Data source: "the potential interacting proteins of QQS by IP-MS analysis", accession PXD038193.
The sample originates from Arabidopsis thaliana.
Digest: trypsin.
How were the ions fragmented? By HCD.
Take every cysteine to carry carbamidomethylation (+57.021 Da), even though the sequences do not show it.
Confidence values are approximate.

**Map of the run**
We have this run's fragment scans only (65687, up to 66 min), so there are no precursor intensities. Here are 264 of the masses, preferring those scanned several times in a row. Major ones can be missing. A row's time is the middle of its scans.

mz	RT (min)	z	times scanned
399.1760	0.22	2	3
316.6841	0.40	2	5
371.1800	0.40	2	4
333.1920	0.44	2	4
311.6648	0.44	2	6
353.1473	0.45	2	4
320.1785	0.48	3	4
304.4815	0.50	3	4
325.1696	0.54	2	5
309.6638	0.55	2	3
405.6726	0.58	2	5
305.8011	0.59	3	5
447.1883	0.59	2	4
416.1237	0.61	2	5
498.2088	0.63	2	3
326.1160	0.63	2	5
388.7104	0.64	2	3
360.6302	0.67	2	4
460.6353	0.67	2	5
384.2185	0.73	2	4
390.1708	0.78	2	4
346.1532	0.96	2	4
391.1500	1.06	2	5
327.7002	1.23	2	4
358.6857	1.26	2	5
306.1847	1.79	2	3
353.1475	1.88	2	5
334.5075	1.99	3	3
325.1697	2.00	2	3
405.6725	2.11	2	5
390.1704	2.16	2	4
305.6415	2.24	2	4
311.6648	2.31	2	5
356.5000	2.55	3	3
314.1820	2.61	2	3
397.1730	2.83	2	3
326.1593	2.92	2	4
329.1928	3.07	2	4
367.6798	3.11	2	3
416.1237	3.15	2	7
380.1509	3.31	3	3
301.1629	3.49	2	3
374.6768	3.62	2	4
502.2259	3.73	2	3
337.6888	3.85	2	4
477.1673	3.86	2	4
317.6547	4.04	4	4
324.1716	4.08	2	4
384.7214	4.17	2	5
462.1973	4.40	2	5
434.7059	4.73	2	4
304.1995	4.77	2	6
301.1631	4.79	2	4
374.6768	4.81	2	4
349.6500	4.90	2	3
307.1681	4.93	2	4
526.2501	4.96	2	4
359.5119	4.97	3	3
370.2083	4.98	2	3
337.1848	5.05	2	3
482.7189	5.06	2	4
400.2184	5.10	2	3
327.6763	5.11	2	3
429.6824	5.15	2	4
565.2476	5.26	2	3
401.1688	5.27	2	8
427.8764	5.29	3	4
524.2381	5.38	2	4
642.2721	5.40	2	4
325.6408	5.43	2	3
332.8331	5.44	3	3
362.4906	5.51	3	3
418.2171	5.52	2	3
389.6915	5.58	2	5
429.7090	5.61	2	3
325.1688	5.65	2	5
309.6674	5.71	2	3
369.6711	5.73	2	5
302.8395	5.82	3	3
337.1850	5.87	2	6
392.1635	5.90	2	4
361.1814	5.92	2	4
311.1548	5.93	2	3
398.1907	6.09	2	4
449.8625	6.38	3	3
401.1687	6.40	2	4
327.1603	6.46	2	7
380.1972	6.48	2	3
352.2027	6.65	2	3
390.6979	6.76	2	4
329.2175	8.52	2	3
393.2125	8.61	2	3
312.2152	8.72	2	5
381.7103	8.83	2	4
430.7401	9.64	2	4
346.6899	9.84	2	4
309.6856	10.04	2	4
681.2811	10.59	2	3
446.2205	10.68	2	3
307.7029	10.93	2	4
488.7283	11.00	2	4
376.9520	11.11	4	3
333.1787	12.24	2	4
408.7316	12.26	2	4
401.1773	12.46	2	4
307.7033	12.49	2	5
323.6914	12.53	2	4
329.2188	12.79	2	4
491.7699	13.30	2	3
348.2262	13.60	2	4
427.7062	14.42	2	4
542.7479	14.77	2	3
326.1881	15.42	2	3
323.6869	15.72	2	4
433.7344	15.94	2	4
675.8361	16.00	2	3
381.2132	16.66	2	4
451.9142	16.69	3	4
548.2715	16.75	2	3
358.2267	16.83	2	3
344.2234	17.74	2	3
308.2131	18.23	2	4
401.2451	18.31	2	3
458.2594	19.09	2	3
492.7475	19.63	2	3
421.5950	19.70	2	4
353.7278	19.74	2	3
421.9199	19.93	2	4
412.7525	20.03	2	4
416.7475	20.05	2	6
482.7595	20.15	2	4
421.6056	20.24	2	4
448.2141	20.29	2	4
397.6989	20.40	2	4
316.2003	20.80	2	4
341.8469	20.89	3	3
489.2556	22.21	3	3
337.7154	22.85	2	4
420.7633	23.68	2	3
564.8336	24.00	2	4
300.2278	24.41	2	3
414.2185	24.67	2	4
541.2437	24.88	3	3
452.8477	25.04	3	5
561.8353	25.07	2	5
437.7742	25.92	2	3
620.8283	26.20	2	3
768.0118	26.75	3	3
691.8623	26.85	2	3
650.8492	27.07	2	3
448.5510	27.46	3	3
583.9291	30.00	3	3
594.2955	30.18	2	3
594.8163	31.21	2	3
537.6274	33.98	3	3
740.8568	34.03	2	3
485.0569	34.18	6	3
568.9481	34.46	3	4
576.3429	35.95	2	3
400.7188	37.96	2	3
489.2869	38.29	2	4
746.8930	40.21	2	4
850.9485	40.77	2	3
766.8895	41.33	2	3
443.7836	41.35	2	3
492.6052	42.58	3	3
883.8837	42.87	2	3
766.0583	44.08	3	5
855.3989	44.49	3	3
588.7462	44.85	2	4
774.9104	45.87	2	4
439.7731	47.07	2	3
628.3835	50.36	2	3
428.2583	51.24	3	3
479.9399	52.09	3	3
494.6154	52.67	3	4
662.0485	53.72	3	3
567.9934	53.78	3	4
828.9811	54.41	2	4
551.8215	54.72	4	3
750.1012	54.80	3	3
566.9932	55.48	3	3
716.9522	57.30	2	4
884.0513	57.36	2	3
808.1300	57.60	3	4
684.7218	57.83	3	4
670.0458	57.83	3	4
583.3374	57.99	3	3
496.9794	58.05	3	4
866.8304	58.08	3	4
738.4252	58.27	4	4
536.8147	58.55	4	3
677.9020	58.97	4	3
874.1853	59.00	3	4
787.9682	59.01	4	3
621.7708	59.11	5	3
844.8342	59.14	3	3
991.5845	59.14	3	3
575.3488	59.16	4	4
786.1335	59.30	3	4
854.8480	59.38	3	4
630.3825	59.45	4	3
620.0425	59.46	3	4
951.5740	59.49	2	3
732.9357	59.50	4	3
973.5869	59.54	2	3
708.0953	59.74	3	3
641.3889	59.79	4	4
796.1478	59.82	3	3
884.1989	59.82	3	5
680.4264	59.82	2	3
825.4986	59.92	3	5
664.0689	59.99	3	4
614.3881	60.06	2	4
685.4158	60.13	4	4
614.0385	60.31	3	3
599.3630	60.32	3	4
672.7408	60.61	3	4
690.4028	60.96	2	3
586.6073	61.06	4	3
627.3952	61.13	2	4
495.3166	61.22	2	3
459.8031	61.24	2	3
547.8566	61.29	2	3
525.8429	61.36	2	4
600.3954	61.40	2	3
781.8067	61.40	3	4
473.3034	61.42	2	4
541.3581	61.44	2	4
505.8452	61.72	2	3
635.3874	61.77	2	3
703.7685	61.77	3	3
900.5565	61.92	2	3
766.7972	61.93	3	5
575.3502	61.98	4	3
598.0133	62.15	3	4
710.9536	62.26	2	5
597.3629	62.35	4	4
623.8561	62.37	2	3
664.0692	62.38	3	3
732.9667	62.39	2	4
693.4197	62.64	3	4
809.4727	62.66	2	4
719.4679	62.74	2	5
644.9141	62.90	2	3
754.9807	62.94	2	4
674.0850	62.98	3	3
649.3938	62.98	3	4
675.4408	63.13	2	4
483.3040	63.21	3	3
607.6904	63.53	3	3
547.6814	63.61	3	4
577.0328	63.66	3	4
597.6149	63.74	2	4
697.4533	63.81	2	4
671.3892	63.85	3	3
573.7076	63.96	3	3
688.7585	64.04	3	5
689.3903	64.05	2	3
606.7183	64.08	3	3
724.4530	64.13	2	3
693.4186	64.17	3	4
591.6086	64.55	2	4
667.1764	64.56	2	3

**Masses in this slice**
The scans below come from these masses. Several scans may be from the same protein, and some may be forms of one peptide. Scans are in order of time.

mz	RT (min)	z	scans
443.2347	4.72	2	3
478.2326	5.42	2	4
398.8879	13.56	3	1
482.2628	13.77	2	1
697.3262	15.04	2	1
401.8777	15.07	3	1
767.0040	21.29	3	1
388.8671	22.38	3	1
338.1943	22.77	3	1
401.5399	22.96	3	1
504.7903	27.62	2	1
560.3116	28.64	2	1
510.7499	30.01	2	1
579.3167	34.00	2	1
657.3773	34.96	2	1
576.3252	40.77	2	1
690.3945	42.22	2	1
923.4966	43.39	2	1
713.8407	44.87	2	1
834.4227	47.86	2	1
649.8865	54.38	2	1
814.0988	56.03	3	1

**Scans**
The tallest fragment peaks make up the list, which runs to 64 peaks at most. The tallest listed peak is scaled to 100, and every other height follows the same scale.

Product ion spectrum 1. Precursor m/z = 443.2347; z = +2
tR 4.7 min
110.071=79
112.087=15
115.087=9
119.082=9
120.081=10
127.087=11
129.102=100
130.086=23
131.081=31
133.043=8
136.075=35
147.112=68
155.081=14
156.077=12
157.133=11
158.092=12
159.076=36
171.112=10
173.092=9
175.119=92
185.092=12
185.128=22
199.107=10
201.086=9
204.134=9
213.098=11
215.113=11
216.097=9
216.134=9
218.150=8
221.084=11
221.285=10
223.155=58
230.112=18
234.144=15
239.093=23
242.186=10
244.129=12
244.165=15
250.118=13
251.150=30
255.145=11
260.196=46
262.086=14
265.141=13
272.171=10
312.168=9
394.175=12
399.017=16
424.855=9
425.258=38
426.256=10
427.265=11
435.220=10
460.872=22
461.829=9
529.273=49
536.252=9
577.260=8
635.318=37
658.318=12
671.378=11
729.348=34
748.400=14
Top candidate: HIVAACSK
Confidence: almost certain
Protein: Bifunctional aspartate aminotransferase and glutamate/aspartate-prephenate aminotransferase (PAT, Q9SIE1)
Interpreted peaks: 110.071 = immonium H; 129.102 = y1-H2O; 130.086 = y1-NH3; 133.043 = immonium C(cam); 147.112 = y1; 216.134 = y2-H2O; 223.155 = a2; 234.144 = y2; 251.150 = b2; 394.175 = y3; 536.252 = y5; 635.318 = y6; 748.400 = y7

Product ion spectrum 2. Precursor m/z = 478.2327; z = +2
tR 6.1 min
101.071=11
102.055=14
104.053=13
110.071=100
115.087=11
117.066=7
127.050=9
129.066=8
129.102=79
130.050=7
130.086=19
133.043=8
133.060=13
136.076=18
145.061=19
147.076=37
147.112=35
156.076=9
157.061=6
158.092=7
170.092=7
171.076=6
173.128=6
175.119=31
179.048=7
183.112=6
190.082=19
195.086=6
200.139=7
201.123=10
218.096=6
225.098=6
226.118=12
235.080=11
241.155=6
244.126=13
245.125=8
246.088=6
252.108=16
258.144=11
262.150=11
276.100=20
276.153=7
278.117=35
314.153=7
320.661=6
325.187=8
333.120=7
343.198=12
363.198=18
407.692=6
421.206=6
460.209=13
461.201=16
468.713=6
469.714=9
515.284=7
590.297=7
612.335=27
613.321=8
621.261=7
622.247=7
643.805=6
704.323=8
Top candidate: NHAEDIEK
Confidence: highly likely
Protein: RNA polymerase II transcriptional coactivator KIWI (KIWI, O65154)
Interpreted peaks: 102.055 = immonium E; 110.071 = immonium H; 129.102 = y1-H2O; 130.086 = y1-NH3; 147.112 = y1; 235.080 = b2-NH3; 244.126 = y4-NH3^2+; 252.108 = b2; 258.144 = y2-H2O; 276.153 = y2; 421.206 = y7^2+; 469.714 = prec-NH3^2+

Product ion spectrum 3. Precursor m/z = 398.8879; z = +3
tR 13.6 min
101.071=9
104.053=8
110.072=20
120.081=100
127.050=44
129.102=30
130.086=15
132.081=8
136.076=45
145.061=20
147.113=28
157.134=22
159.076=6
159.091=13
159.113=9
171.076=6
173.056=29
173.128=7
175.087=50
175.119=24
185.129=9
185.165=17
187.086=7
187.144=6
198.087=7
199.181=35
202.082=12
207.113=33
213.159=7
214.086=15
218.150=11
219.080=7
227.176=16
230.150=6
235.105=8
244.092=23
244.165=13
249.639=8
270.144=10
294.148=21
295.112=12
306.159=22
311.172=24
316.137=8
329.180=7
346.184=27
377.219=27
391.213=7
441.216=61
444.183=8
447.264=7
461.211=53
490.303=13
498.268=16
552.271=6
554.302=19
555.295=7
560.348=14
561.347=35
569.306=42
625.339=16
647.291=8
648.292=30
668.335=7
Top candidate: SNIVLGHTEPK
Confidence: highly likely
Protein: Lipoxygenase 6, chloroplastic (LOX6, Q9CAG3)
Interpreted peaks: 110.072 = immonium H; 129.102 = y1-H2O; 130.086 = y1-NH3; 147.113 = y1; 202.082 = b2; 244.165 = y2; 306.159 = y5^2+; 391.213 = y7^2+; 554.302 = y10^2+; 668.335 = y6

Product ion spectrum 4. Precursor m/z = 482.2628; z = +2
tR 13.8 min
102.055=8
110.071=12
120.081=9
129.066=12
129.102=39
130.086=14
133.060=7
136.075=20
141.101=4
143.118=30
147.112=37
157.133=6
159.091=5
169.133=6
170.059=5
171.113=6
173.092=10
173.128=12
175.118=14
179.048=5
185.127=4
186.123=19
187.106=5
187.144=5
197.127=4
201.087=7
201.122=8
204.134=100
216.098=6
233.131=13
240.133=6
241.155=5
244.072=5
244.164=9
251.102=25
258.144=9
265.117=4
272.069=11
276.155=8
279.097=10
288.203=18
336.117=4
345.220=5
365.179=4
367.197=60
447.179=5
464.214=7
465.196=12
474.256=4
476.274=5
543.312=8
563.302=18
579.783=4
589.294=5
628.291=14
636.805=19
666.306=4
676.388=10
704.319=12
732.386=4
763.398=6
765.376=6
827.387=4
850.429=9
Top candidate: LSGYPTTPK
Confidence: almost certain
Protein: COP9 signalosome complex subunit 3 (AT9943_LOCUS19111, A0A7G2FEI6)
Interpreted peaks: 129.102 = y1-H2O; 130.086 = y1-NH3; 136.075 = immonium Y; 147.112 = y1; 173.128 = a2; 201.122 = b2; 240.133 = b3-H2O; 244.164 = y2; 258.144 = b3; 543.312 = y5; 763.398 = y7; 850.429 = y8

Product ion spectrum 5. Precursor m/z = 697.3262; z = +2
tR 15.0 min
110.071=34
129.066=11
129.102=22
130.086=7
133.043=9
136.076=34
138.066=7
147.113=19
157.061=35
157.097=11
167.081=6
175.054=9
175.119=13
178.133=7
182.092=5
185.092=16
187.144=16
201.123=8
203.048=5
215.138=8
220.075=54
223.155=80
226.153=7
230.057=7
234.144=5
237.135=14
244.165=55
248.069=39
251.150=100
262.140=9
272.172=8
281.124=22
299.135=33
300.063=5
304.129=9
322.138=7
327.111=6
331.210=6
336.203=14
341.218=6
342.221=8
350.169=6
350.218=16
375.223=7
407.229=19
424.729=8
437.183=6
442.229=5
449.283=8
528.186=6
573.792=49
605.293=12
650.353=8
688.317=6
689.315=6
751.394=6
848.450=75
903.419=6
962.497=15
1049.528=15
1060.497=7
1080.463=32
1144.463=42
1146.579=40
Top candidate: CSPSNPTGSVYPK
Confidence: almost certain
Protein: Bifunctional aspartate aminotransferase and glutamate/aspartate-prephenate aminotransferase (PAT, Q9SIE1)
Interpreted peaks: 129.102 = y1-H2O; 130.086 = y1-NH3; 133.043 = a1; 136.076 = immonium Y; 147.113 = y1; 157.097 = int(SP-CO); 167.081 = int(SP-H2O); 185.092 = int(SP); 220.075 = a2; 226.153 = y2-H2O; 230.057 = b2-H2O; 244.165 = y2; 248.069 = b2; 281.124 = int(PSN-H2O); 299.135 = int(PSN); 327.111 = b3-H2O; 350.169 = int(SVY); 407.229 = y3; 424.729 = y8^2+; 442.229 = int(PTGSV); 528.186 = b5-H2O; 573.792 = y11^2+; 605.293 = int(PTGSVY); 650.353 = y6; 688.317 = prec-H2O^2+; 751.394 = y7; 848.450 = y8; 962.497 = y9; 1049.528 = y10; 1146.579 = y11

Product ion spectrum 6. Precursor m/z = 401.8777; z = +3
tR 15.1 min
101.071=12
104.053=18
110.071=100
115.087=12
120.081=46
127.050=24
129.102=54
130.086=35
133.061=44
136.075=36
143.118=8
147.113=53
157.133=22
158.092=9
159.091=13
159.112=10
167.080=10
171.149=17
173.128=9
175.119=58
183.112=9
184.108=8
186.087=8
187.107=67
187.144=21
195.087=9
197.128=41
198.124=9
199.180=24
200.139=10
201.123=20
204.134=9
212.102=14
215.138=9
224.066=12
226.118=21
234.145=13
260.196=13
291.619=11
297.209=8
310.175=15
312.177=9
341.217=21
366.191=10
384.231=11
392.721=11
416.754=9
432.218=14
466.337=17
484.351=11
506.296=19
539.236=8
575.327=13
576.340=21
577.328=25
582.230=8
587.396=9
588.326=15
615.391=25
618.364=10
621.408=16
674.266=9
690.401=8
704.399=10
Top candidate: QLSTMHPVYK
Confidence: highly likely
Protein: Lipoxygenase 6, chloroplastic (LOX6, Q9CAG3)
Interpreted peaks: 101.071 = a1; 104.053 = immonium M; 110.071 = immonium H; 129.102 = y1-H2O; 130.086 = y1-NH3; 136.075 = immonium Y; 147.113 = y1; 310.175 = y2; 506.296 = y4

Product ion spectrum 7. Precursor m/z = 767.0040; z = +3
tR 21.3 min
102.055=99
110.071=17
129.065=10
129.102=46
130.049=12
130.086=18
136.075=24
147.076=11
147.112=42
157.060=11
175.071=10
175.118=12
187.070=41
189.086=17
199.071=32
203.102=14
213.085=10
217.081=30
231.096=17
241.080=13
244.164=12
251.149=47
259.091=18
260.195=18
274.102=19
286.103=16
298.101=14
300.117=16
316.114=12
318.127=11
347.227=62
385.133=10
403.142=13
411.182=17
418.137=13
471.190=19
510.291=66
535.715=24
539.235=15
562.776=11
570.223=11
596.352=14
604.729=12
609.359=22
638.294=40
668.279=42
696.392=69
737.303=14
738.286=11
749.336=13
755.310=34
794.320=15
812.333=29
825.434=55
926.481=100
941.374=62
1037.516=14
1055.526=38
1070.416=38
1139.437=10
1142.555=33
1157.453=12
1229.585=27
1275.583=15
Top candidate: LHCQESGEESSETESVYSLK
Confidence: almost certain
Protein: Ubiquitin carboxyl-terminal hydrolase 6 (UBP6, Q949Y0)
Interpreted peaks: 102.055 = immonium E; 110.071 = immonium H; 129.102 = y1-H2O; 130.086 = y1-NH3; 136.075 = immonium Y; 147.076 = int(SS-CO); 147.112 = y1; 157.060 = int(SS-H2O); 175.071 = int(SS); 187.070 = int(GE); 189.086 = int(ES-CO); 199.071 = int(ES-H2O); 203.102 = int(ET-CO); 213.085 = int(ET-H2O); 217.081 = int(ES); 231.096 = int(ET); 241.080 = int(EE-H2O); 251.149 = b2; 259.091 = int(EE); 260.195 = y2; 274.102 = int(ESG); 298.101 = int(GEE-H2O); 300.117 = int(SET-H2O); 316.114 = int(GEE); 318.127 = int(SET); 347.227 = y3; 403.142 = int(ESGE); 411.182 = b3; 418.137 = int(CQE); 471.190 = b8^2+; 510.291 = y4; 535.715 = b9^2+; 539.235 = b4; 562.776 = y10-H2O^2+; 570.223 = b10-H2O^2+; 609.359 = y5; 668.279 = b5; 696.392 = y6; 737.303 = b6-H2O; 738.286 = b6-NH3; 755.310 = b6; 794.320 = b7-H2O; 812.333 = b7; 825.434 = y7; 926.481 = y8; 941.374 = b8; 1037.516 = y9-H2O; 1055.526 = y9; 1070.416 = b9; 1139.437 = b10-H2O; 1142.555 = y10; 1157.453 = b10; 1229.585 = y11

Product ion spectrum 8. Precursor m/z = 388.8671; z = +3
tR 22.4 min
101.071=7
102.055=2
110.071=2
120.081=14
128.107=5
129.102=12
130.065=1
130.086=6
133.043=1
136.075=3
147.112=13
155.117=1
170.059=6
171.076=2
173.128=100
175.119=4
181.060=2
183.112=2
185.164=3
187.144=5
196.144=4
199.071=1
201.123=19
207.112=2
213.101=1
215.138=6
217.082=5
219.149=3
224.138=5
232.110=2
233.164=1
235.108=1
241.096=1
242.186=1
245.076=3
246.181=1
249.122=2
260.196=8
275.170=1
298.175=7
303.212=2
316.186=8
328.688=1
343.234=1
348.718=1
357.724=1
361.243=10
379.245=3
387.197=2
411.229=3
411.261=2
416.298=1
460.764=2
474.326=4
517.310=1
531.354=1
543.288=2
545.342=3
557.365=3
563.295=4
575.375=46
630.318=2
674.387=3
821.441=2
Top candidate: DEVFEEIKR
Confidence: highly likely
Protein: Lipoxygenase 6, chloroplastic (LOX6, Q9CAG3)
Interpreted peaks: 102.055 = immonium E; 120.081 = immonium F; 175.119 = y1; 217.082 = a2; 245.076 = b2; 303.212 = y2; 328.688 = y5-H2O^2+; 411.229 = y6^2+; 416.298 = y3; 460.764 = y7^2+; 545.342 = y4; 674.387 = y5; 821.441 = y6

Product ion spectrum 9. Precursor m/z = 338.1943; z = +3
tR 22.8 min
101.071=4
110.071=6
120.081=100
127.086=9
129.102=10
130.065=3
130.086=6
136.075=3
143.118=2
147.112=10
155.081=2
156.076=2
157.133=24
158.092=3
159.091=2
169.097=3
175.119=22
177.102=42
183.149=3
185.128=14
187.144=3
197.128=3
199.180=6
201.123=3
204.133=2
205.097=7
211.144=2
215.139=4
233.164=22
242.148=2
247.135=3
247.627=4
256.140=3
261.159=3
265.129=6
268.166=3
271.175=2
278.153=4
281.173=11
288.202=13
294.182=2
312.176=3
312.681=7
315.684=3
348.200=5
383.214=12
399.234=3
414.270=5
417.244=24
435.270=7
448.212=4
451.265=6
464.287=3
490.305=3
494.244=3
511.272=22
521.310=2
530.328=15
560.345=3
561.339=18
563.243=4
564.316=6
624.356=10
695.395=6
Top candidate: GFLAIQAHR
Confidence: almost certain
Protein: Serine acetyltransferase 5 (SAT5, Q42538)
Interpreted peaks: 101.071 = immonium Q; 110.071 = immonium H; 120.081 = immonium F; 157.133 = int(LA-CO); 158.092 = y1-NH3; 175.119 = y1; 177.102 = a2; 185.128 = int(LA); 205.097 = b2; 233.164 = int(FL-CO); 242.148 = int(IQ); 247.627 = y4-NH3^2+; 256.140 = y4^2+; 261.159 = int(FL); 312.176 = y2; 312.681 = y5^2+; 348.200 = y6^2+; 383.214 = y3; 494.244 = y4-NH3; 511.272 = y4; 624.356 = y5; 695.395 = y6

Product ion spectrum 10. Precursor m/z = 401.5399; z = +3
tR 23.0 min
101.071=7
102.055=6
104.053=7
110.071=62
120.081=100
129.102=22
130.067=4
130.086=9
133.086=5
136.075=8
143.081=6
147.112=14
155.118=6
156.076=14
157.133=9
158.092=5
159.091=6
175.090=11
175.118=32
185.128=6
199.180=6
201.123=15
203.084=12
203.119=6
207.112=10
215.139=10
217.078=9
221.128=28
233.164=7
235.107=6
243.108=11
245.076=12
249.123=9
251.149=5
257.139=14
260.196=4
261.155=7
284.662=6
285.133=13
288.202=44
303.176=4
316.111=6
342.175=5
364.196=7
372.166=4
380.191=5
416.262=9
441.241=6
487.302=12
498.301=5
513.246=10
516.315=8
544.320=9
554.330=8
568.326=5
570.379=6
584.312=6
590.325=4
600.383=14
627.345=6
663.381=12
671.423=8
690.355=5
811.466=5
Top candidate: FDEAIEHLTK
Confidence: highly likely
Protein: TPR repeat-containing thioredoxin TDX (TDX, Q8VWG7)
Interpreted peaks: 102.055 = immonium E; 110.071 = immonium H; 120.081 = immonium F; 129.102 = y1-H2O; 130.086 = y1-NH3; 147.112 = y1; 235.107 = a2; 316.111 = int(DEA); 380.191 = int(IEH); 498.301 = y4; 627.345 = y5; 811.466 = y7

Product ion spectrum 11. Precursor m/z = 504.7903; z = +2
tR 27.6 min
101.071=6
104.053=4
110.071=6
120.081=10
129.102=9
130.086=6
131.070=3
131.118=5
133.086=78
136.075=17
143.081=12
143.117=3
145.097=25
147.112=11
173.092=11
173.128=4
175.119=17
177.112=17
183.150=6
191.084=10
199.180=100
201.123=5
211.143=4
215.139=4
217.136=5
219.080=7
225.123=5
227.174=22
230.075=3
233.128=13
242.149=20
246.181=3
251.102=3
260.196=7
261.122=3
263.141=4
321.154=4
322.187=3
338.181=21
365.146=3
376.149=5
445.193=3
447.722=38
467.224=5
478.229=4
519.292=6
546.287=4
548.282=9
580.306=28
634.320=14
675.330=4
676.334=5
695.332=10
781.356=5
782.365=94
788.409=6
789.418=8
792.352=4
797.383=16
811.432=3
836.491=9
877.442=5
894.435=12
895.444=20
Top candidate: none found

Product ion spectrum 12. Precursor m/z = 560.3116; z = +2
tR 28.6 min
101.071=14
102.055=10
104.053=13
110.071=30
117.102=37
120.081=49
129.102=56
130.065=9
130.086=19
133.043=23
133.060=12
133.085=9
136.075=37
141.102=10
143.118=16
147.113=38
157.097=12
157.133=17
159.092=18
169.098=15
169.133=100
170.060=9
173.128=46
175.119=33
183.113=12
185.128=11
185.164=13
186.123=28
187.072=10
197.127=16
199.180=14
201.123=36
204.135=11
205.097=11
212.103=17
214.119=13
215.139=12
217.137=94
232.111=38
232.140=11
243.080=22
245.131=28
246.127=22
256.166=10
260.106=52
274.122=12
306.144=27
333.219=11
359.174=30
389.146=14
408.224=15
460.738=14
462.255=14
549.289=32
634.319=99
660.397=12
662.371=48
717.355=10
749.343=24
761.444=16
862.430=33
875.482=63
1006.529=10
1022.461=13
Top candidate: LMNVISESVK
Confidence: highly likely
Protein: Arginase 1, mitochondrial (ARGAH1, P46637)
Interpreted peaks: 102.055 = immonium E; 104.053 = immonium M; 129.102 = y1-H2O; 130.086 = y1-NH3; 147.113 = y1; 217.137 = a2; 245.131 = b2; 359.174 = b3; 462.255 = y4; 549.289 = y5; 662.371 = y6; 761.444 = y7; 875.482 = y8; 1006.529 = y9
Likely co-fragmented peptide: VCLDPENFK [z=2] - 260.106 = b2; 408.224 = y3; 634.319 = y5; 749.343 = y6; 862.430 = y7; 1022.461 = y8

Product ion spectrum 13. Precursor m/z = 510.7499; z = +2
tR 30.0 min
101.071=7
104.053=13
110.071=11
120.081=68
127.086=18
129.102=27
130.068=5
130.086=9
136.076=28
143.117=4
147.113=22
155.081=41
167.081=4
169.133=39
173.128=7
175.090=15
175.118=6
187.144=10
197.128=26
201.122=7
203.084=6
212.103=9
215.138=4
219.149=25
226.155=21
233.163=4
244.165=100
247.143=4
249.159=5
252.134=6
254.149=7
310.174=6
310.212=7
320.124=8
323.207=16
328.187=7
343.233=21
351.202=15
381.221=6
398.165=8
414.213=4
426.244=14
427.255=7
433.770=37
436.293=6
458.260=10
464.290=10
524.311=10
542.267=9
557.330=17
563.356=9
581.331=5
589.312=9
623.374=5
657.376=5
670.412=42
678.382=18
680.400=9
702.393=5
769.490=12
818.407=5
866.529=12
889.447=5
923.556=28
Top candidate: MAYITMYK
Confidence: more likely than not
Protein: Ubiquitin carboxyl-terminal hydrolase 6 (UBP6, Q949Y0), if the peptide is right
Interpreted peaks: 104.053 = immonium M; 129.102 = y1-H2O; 130.086 = y1-NH3; 136.076 = immonium Y; 147.113 = y1; 175.090 = a2; 203.084 = b2; 310.174 = y2; 542.267 = y4; 818.407 = y6; 889.447 = y7

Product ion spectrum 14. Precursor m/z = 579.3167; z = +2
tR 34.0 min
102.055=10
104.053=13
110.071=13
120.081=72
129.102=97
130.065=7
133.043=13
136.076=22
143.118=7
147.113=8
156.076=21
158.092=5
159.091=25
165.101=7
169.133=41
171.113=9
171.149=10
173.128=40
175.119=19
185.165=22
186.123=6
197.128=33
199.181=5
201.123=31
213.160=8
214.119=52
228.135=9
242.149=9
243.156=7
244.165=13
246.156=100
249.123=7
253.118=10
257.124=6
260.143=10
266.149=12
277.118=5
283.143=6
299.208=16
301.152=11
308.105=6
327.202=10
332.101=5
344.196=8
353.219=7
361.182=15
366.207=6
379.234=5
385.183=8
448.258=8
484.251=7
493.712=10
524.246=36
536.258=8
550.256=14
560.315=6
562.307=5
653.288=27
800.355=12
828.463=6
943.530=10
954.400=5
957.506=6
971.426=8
Top candidate: SLESPVMGLPK
Confidence: highly likely
Protein: Lipoxygenase 6, chloroplastic (LOX6, Q9CAG3)
Interpreted peaks: 102.055 = immonium E; 104.053 = immonium M; 129.102 = y1-H2O; 147.113 = y1; 173.128 = a2; 201.123 = b2; 244.165 = y2; 828.463 = y8; 957.506 = y9

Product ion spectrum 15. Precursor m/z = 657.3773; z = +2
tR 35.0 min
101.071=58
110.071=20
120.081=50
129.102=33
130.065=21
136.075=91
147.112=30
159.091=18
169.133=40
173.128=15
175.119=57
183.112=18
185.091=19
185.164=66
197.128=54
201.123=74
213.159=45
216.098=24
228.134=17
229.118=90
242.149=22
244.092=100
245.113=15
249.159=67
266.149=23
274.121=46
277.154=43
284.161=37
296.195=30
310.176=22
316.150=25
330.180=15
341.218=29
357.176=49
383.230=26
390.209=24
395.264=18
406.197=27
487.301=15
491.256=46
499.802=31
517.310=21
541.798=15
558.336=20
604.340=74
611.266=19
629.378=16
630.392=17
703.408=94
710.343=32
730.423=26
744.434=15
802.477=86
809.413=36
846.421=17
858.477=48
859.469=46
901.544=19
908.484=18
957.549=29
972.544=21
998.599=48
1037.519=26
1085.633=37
Top candidate: VESPVVVITGASR
Confidence: almost certain
Protein: 3-oxoacyl-[acyl-carrier-protein] reductase, chloroplastic (At1g24360, P33207)
Interpreted peaks: 175.119 = y1; 201.123 = a2; 216.098 = int(GAS); 229.118 = b2; 266.149 = int(SPV-H2O); 284.161 = int(SPV); 296.195 = int(PVV); 316.150 = b3; 383.230 = int(SPVV); 390.209 = y4; 395.264 = int(PVVV); 491.256 = y5; 499.802 = y10^2+; 604.340 = y6; 703.408 = y7; 802.477 = y8; 901.544 = y9; 998.599 = y10; 1085.633 = y11
Likely co-fragmented peptide: VLQLETAAGAAIR [z=2] - 213.159 = b2; 341.218 = b3; 487.301 = y5; 558.336 = y6; 730.423 = y8; 972.544 = y10

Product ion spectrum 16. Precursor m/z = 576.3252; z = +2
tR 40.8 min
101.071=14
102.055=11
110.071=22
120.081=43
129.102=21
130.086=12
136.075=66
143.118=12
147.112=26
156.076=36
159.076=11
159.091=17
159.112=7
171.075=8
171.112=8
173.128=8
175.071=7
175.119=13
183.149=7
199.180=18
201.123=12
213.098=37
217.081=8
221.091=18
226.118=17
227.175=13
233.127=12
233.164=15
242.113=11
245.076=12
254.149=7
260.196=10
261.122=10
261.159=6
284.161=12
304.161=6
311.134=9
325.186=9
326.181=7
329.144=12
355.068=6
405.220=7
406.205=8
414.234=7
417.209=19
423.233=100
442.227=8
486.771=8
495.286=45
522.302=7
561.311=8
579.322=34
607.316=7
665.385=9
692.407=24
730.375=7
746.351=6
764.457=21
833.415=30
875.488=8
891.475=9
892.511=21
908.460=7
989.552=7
Top candidate: ASTSLLGVPLGH
Confidence: almost certain
Protein: Arginase 1, mitochondrial (ARGAH1, P46637)
Interpreted peaks: 110.071 = immonium H; 156.076 = y1; 159.076 = b2; 213.098 = y2; 242.113 = b3-H2O; 254.149 = int(GVP); 326.181 = y3; 329.144 = b4-H2O; 405.220 = y4-H2O; 423.233 = y4; 442.227 = b5-H2O; 522.302 = y5; 579.322 = y6; 692.407 = y7

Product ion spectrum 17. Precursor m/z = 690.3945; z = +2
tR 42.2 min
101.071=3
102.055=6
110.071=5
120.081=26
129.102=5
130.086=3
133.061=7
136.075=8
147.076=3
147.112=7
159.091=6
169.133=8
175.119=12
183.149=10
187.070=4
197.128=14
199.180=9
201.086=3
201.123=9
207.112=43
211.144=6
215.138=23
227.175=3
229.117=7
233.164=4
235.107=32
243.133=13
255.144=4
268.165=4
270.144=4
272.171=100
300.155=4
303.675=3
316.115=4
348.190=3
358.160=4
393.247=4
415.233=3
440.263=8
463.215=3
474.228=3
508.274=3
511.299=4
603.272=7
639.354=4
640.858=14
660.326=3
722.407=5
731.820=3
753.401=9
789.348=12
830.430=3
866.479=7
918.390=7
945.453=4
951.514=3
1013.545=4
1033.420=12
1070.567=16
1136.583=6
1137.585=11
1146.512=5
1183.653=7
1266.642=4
Top candidate: VPLGFLNQAPAPR
Confidence: almost certain
Protein: Pentatricopeptide repeat-containing protein At1g26460, mitochondrial (At1g26460, Q9FZD1)
Interpreted peaks: 101.071 = immonium Q; 120.081 = immonium F; 169.133 = a2; 175.119 = y1; 183.149 = int(PL-CO); 197.128 = b2; 211.144 = int(PL); 255.144 = y2-NH3; 268.165 = int(PLG); 272.171 = y2; 415.233 = int(PLGF); 440.263 = y4; 511.299 = y5; 639.354 = y6; 640.858 = y12^2+; 753.401 = y7; 866.479 = y8; 1013.545 = y9; 1070.567 = y10; 1183.653 = y11

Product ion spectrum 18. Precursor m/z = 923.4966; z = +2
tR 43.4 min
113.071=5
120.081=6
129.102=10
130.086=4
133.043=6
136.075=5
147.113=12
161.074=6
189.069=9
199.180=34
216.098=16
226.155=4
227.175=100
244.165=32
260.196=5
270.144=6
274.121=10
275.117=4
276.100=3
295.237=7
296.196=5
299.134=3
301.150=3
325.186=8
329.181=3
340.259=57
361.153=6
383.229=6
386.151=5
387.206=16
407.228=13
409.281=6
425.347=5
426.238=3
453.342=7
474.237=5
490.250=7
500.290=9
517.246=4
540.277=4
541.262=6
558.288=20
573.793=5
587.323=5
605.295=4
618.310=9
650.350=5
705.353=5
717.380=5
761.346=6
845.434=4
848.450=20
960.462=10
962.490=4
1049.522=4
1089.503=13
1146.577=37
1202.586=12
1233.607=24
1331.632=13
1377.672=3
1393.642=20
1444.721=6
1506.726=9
Compared with scan 5, this peptide measures about 452.34 Da heavier. Shared peaks include that scan's y2, y3, y6, y8, y9, y10, y11 and y11^2+.
Top candidate: LLILCSPSNPTGSVYPK
Confidence: almost certain
Protein: Bifunctional aspartate aminotransferase and glutamate/aspartate-prephenate aminotransferase (PAT, Q9SIE1)
Interpreted peaks: 129.102 = y1-H2O; 130.086 = y1-NH3; 133.043 = immonium C(cam); 136.075 = immonium Y; 147.113 = y1; 199.180 = a2; 226.155 = y2-H2O; 227.175 = b2; 244.165 = y2; 274.121 = int(LC); 299.134 = int(PSN); 340.259 = b3; 361.153 = int(LCS); 387.206 = int(ILC); 407.228 = y3; 425.347 = a4; 453.342 = b4; 474.237 = int(ILCS); 500.290 = int(LILC); 573.793 = y11^2+; 605.295 = int(PTGSVY); 650.350 = y6; 848.450 = y8; 962.490 = y9; 1049.522 = y10; 1146.577 = y11; 1233.607 = y12; 1393.642 = y13; 1506.726 = y14

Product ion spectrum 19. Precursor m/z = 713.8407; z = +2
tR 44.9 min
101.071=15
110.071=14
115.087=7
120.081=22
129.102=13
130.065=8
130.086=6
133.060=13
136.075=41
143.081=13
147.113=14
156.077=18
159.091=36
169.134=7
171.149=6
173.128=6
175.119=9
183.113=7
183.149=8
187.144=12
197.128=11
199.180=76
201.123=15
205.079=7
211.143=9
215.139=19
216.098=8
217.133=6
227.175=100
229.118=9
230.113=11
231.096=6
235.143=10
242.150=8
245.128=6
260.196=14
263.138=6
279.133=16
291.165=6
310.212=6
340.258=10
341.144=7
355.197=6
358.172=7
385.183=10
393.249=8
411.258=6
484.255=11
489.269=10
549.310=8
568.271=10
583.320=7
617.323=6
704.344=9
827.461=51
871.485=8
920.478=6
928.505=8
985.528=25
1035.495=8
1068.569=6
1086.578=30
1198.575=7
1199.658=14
Top candidate: LDYDEEIGTMLK
Confidence: highly likely
Protein: TPR repeat-containing thioredoxin TDX (TDX, Q8VWG7)
Interpreted peaks: 129.102 = y1-H2O; 130.086 = y1-NH3; 136.075 = immonium Y; 147.113 = y1; 201.123 = a2; 229.118 = b2; 260.196 = y2; 549.310 = y5; 920.478 = y8; 1035.495 = y9; 1198.575 = y10

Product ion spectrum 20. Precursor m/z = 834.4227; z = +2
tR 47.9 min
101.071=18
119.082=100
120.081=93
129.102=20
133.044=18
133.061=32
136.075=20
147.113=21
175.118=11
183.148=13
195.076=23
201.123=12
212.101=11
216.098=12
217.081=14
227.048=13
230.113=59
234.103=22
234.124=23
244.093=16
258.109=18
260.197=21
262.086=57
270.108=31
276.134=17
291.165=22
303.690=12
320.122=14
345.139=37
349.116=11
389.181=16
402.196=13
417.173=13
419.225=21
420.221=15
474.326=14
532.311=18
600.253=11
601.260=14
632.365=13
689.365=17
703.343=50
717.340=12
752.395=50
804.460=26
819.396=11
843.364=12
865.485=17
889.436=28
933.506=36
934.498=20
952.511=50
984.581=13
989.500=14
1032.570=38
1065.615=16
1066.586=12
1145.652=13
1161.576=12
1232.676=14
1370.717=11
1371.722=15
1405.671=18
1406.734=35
Top candidate: TCSSSLVEGSWTILK
Confidence: almost certain
Protein: Pentatricopeptide repeat-containing protein At1g26460, mitochondrial (At1g26460, Q9FZD1)
Interpreted peaks: 129.102 = y1-H2O; 133.044 = immonium C(cam); 147.113 = y1; 260.197 = y2; 262.086 = b2; 349.116 = b3; 474.326 = y4; 804.460 = y7; 933.506 = y8; 1032.570 = y9; 1145.652 = y10; 1232.676 = y11; 1406.734 = y13

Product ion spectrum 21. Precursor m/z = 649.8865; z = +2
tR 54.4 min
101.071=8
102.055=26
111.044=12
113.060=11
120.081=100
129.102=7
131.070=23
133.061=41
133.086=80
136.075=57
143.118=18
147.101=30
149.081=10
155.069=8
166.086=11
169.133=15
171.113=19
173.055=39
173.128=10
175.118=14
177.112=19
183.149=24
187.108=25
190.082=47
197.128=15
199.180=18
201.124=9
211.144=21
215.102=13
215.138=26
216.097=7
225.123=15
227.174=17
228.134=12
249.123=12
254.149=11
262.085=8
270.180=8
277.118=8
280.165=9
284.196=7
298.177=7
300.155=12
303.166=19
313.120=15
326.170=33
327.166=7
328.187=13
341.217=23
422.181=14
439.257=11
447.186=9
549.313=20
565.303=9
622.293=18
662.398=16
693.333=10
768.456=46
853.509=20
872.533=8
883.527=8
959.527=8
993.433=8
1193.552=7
Top candidate: IINISSVVGLIGN
Confidence: almost certain
Protein: 3-oxoacyl-[acyl-carrier-protein] reductase, chloroplastic (At1g24360, P33207)
Interpreted peaks: 133.061 = y1; 173.055 = y2-NH3; 190.082 = y2; 199.180 = a2; 227.174 = b2; 303.166 = y3; 341.217 = b3; 883.527 = b9

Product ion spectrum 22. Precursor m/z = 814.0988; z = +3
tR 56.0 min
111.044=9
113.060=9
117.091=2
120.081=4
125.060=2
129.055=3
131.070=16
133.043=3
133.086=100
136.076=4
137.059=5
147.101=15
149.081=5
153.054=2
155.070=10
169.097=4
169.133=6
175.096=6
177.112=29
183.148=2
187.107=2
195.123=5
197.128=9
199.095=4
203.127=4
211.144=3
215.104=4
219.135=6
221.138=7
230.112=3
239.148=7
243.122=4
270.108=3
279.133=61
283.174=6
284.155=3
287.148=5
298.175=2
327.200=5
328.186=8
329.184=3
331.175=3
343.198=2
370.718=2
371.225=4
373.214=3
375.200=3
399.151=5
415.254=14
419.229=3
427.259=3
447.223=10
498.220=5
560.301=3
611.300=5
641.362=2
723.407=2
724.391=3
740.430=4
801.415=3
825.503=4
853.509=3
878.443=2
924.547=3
Top candidate: QSLLQAVLAVCSPGDEVIIPAPY
Confidence: highly likely
Protein: Bifunctional aspartate aminotransferase and glutamate/aspartate-prephenate aminotransferase (PAT, Q9SIE1)
Interpreted peaks: 133.043 = immonium C(cam); 136.076 = immonium Y; 279.133 = y2; 329.184 = b3; 447.223 = y4; 560.301 = y5; 641.362 = b6; 723.407 = b7-NH3; 740.430 = b7; 853.509 = b8; 924.547 = b9

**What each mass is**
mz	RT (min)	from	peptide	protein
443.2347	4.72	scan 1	HIVAACSK	PAT
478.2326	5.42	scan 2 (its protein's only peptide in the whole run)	NHAEDIEK	KIWI (rests on one peptide)
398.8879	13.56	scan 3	SNIVLGHTEPK	LOX6
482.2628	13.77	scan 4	LSGYPTTPK	COP9 signalosome complex subunit 3 (A0A7G2FEI6)
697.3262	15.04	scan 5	CSPSNPTGSVYPK	PAT
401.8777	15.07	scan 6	QLSTMHPVYK	LOX6
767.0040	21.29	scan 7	LHCQESGEESSETESVYSLK	UBP6
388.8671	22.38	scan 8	DEVFEEIKR	LOX6
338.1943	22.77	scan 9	GFLAIQAHR	SAT5
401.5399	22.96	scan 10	FDEAIEHLTK	TDX
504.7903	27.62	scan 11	unknown	-
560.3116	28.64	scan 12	LMNVISESVK	ARGAH1
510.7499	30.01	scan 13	MAYITMYK (uncertain)	UBP6, if the peptide is right
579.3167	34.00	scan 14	SLESPVMGLPK	LOX6
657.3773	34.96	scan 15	VESPVVVITGASR	At1g24360
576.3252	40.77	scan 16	ASTSLLGVPLGH	ARGAH1
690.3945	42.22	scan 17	VPLGFLNQAPAPR	At1g26460
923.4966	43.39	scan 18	LLILCSPSNPTGSVYPK	PAT
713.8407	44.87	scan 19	LDYDEEIGTMLK	TDX
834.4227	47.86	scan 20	TCSSSLVEGSWTILK	At1g26460
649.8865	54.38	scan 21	IINISSVVGLIGN	At1g24360
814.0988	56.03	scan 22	QSLLQAVLAVCSPGDEVIIPAPY	PAT

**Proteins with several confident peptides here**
- Scans 1, 5, 18 and 22: 4 peptides of Bifunctional aspartate aminotransferase and glutamate/aspartate-prephenate aminotransferase (PAT, Q9SIE1). These scans cover residues 170-192, 235-251 and 323-330 of its 475 residues.
- Scans 3, 6, 8 and 14: 4 peptides of Lipoxygenase 6, chloroplastic (LOX6, Q9CAG3). These scans cover residues 134-144, 315-323, 365-375 and 593-602 of its 917 residues.
- Scans 10 and 19: 2 peptides of TPR repeat-containing thioredoxin TDX (TDX, Q8VWG7). These scans cover residues 128-137 and 209-220 of its 380 residues.
- Scans 12 and 16: 2 peptides of Arginase 1, mitochondrial (ARGAH1, P46637). These scans cover residues 63-74 and 135-144 of its 342 residues.
- Scans 15 and 21: 2 peptides of 3-oxoacyl-[acyl-carrier-protein] reductase, chloroplastic (At1g24360, P33207). These scans cover residues 74-86 and 208-220 of its 319 residues.
- Scans 17 and 20: 2 peptides of Pentatricopeptide repeat-containing protein At1g26460, mitochondrial (At1g26460, Q9FZD1). These scans cover residues 92-104 and 361-375 of its 630 residues.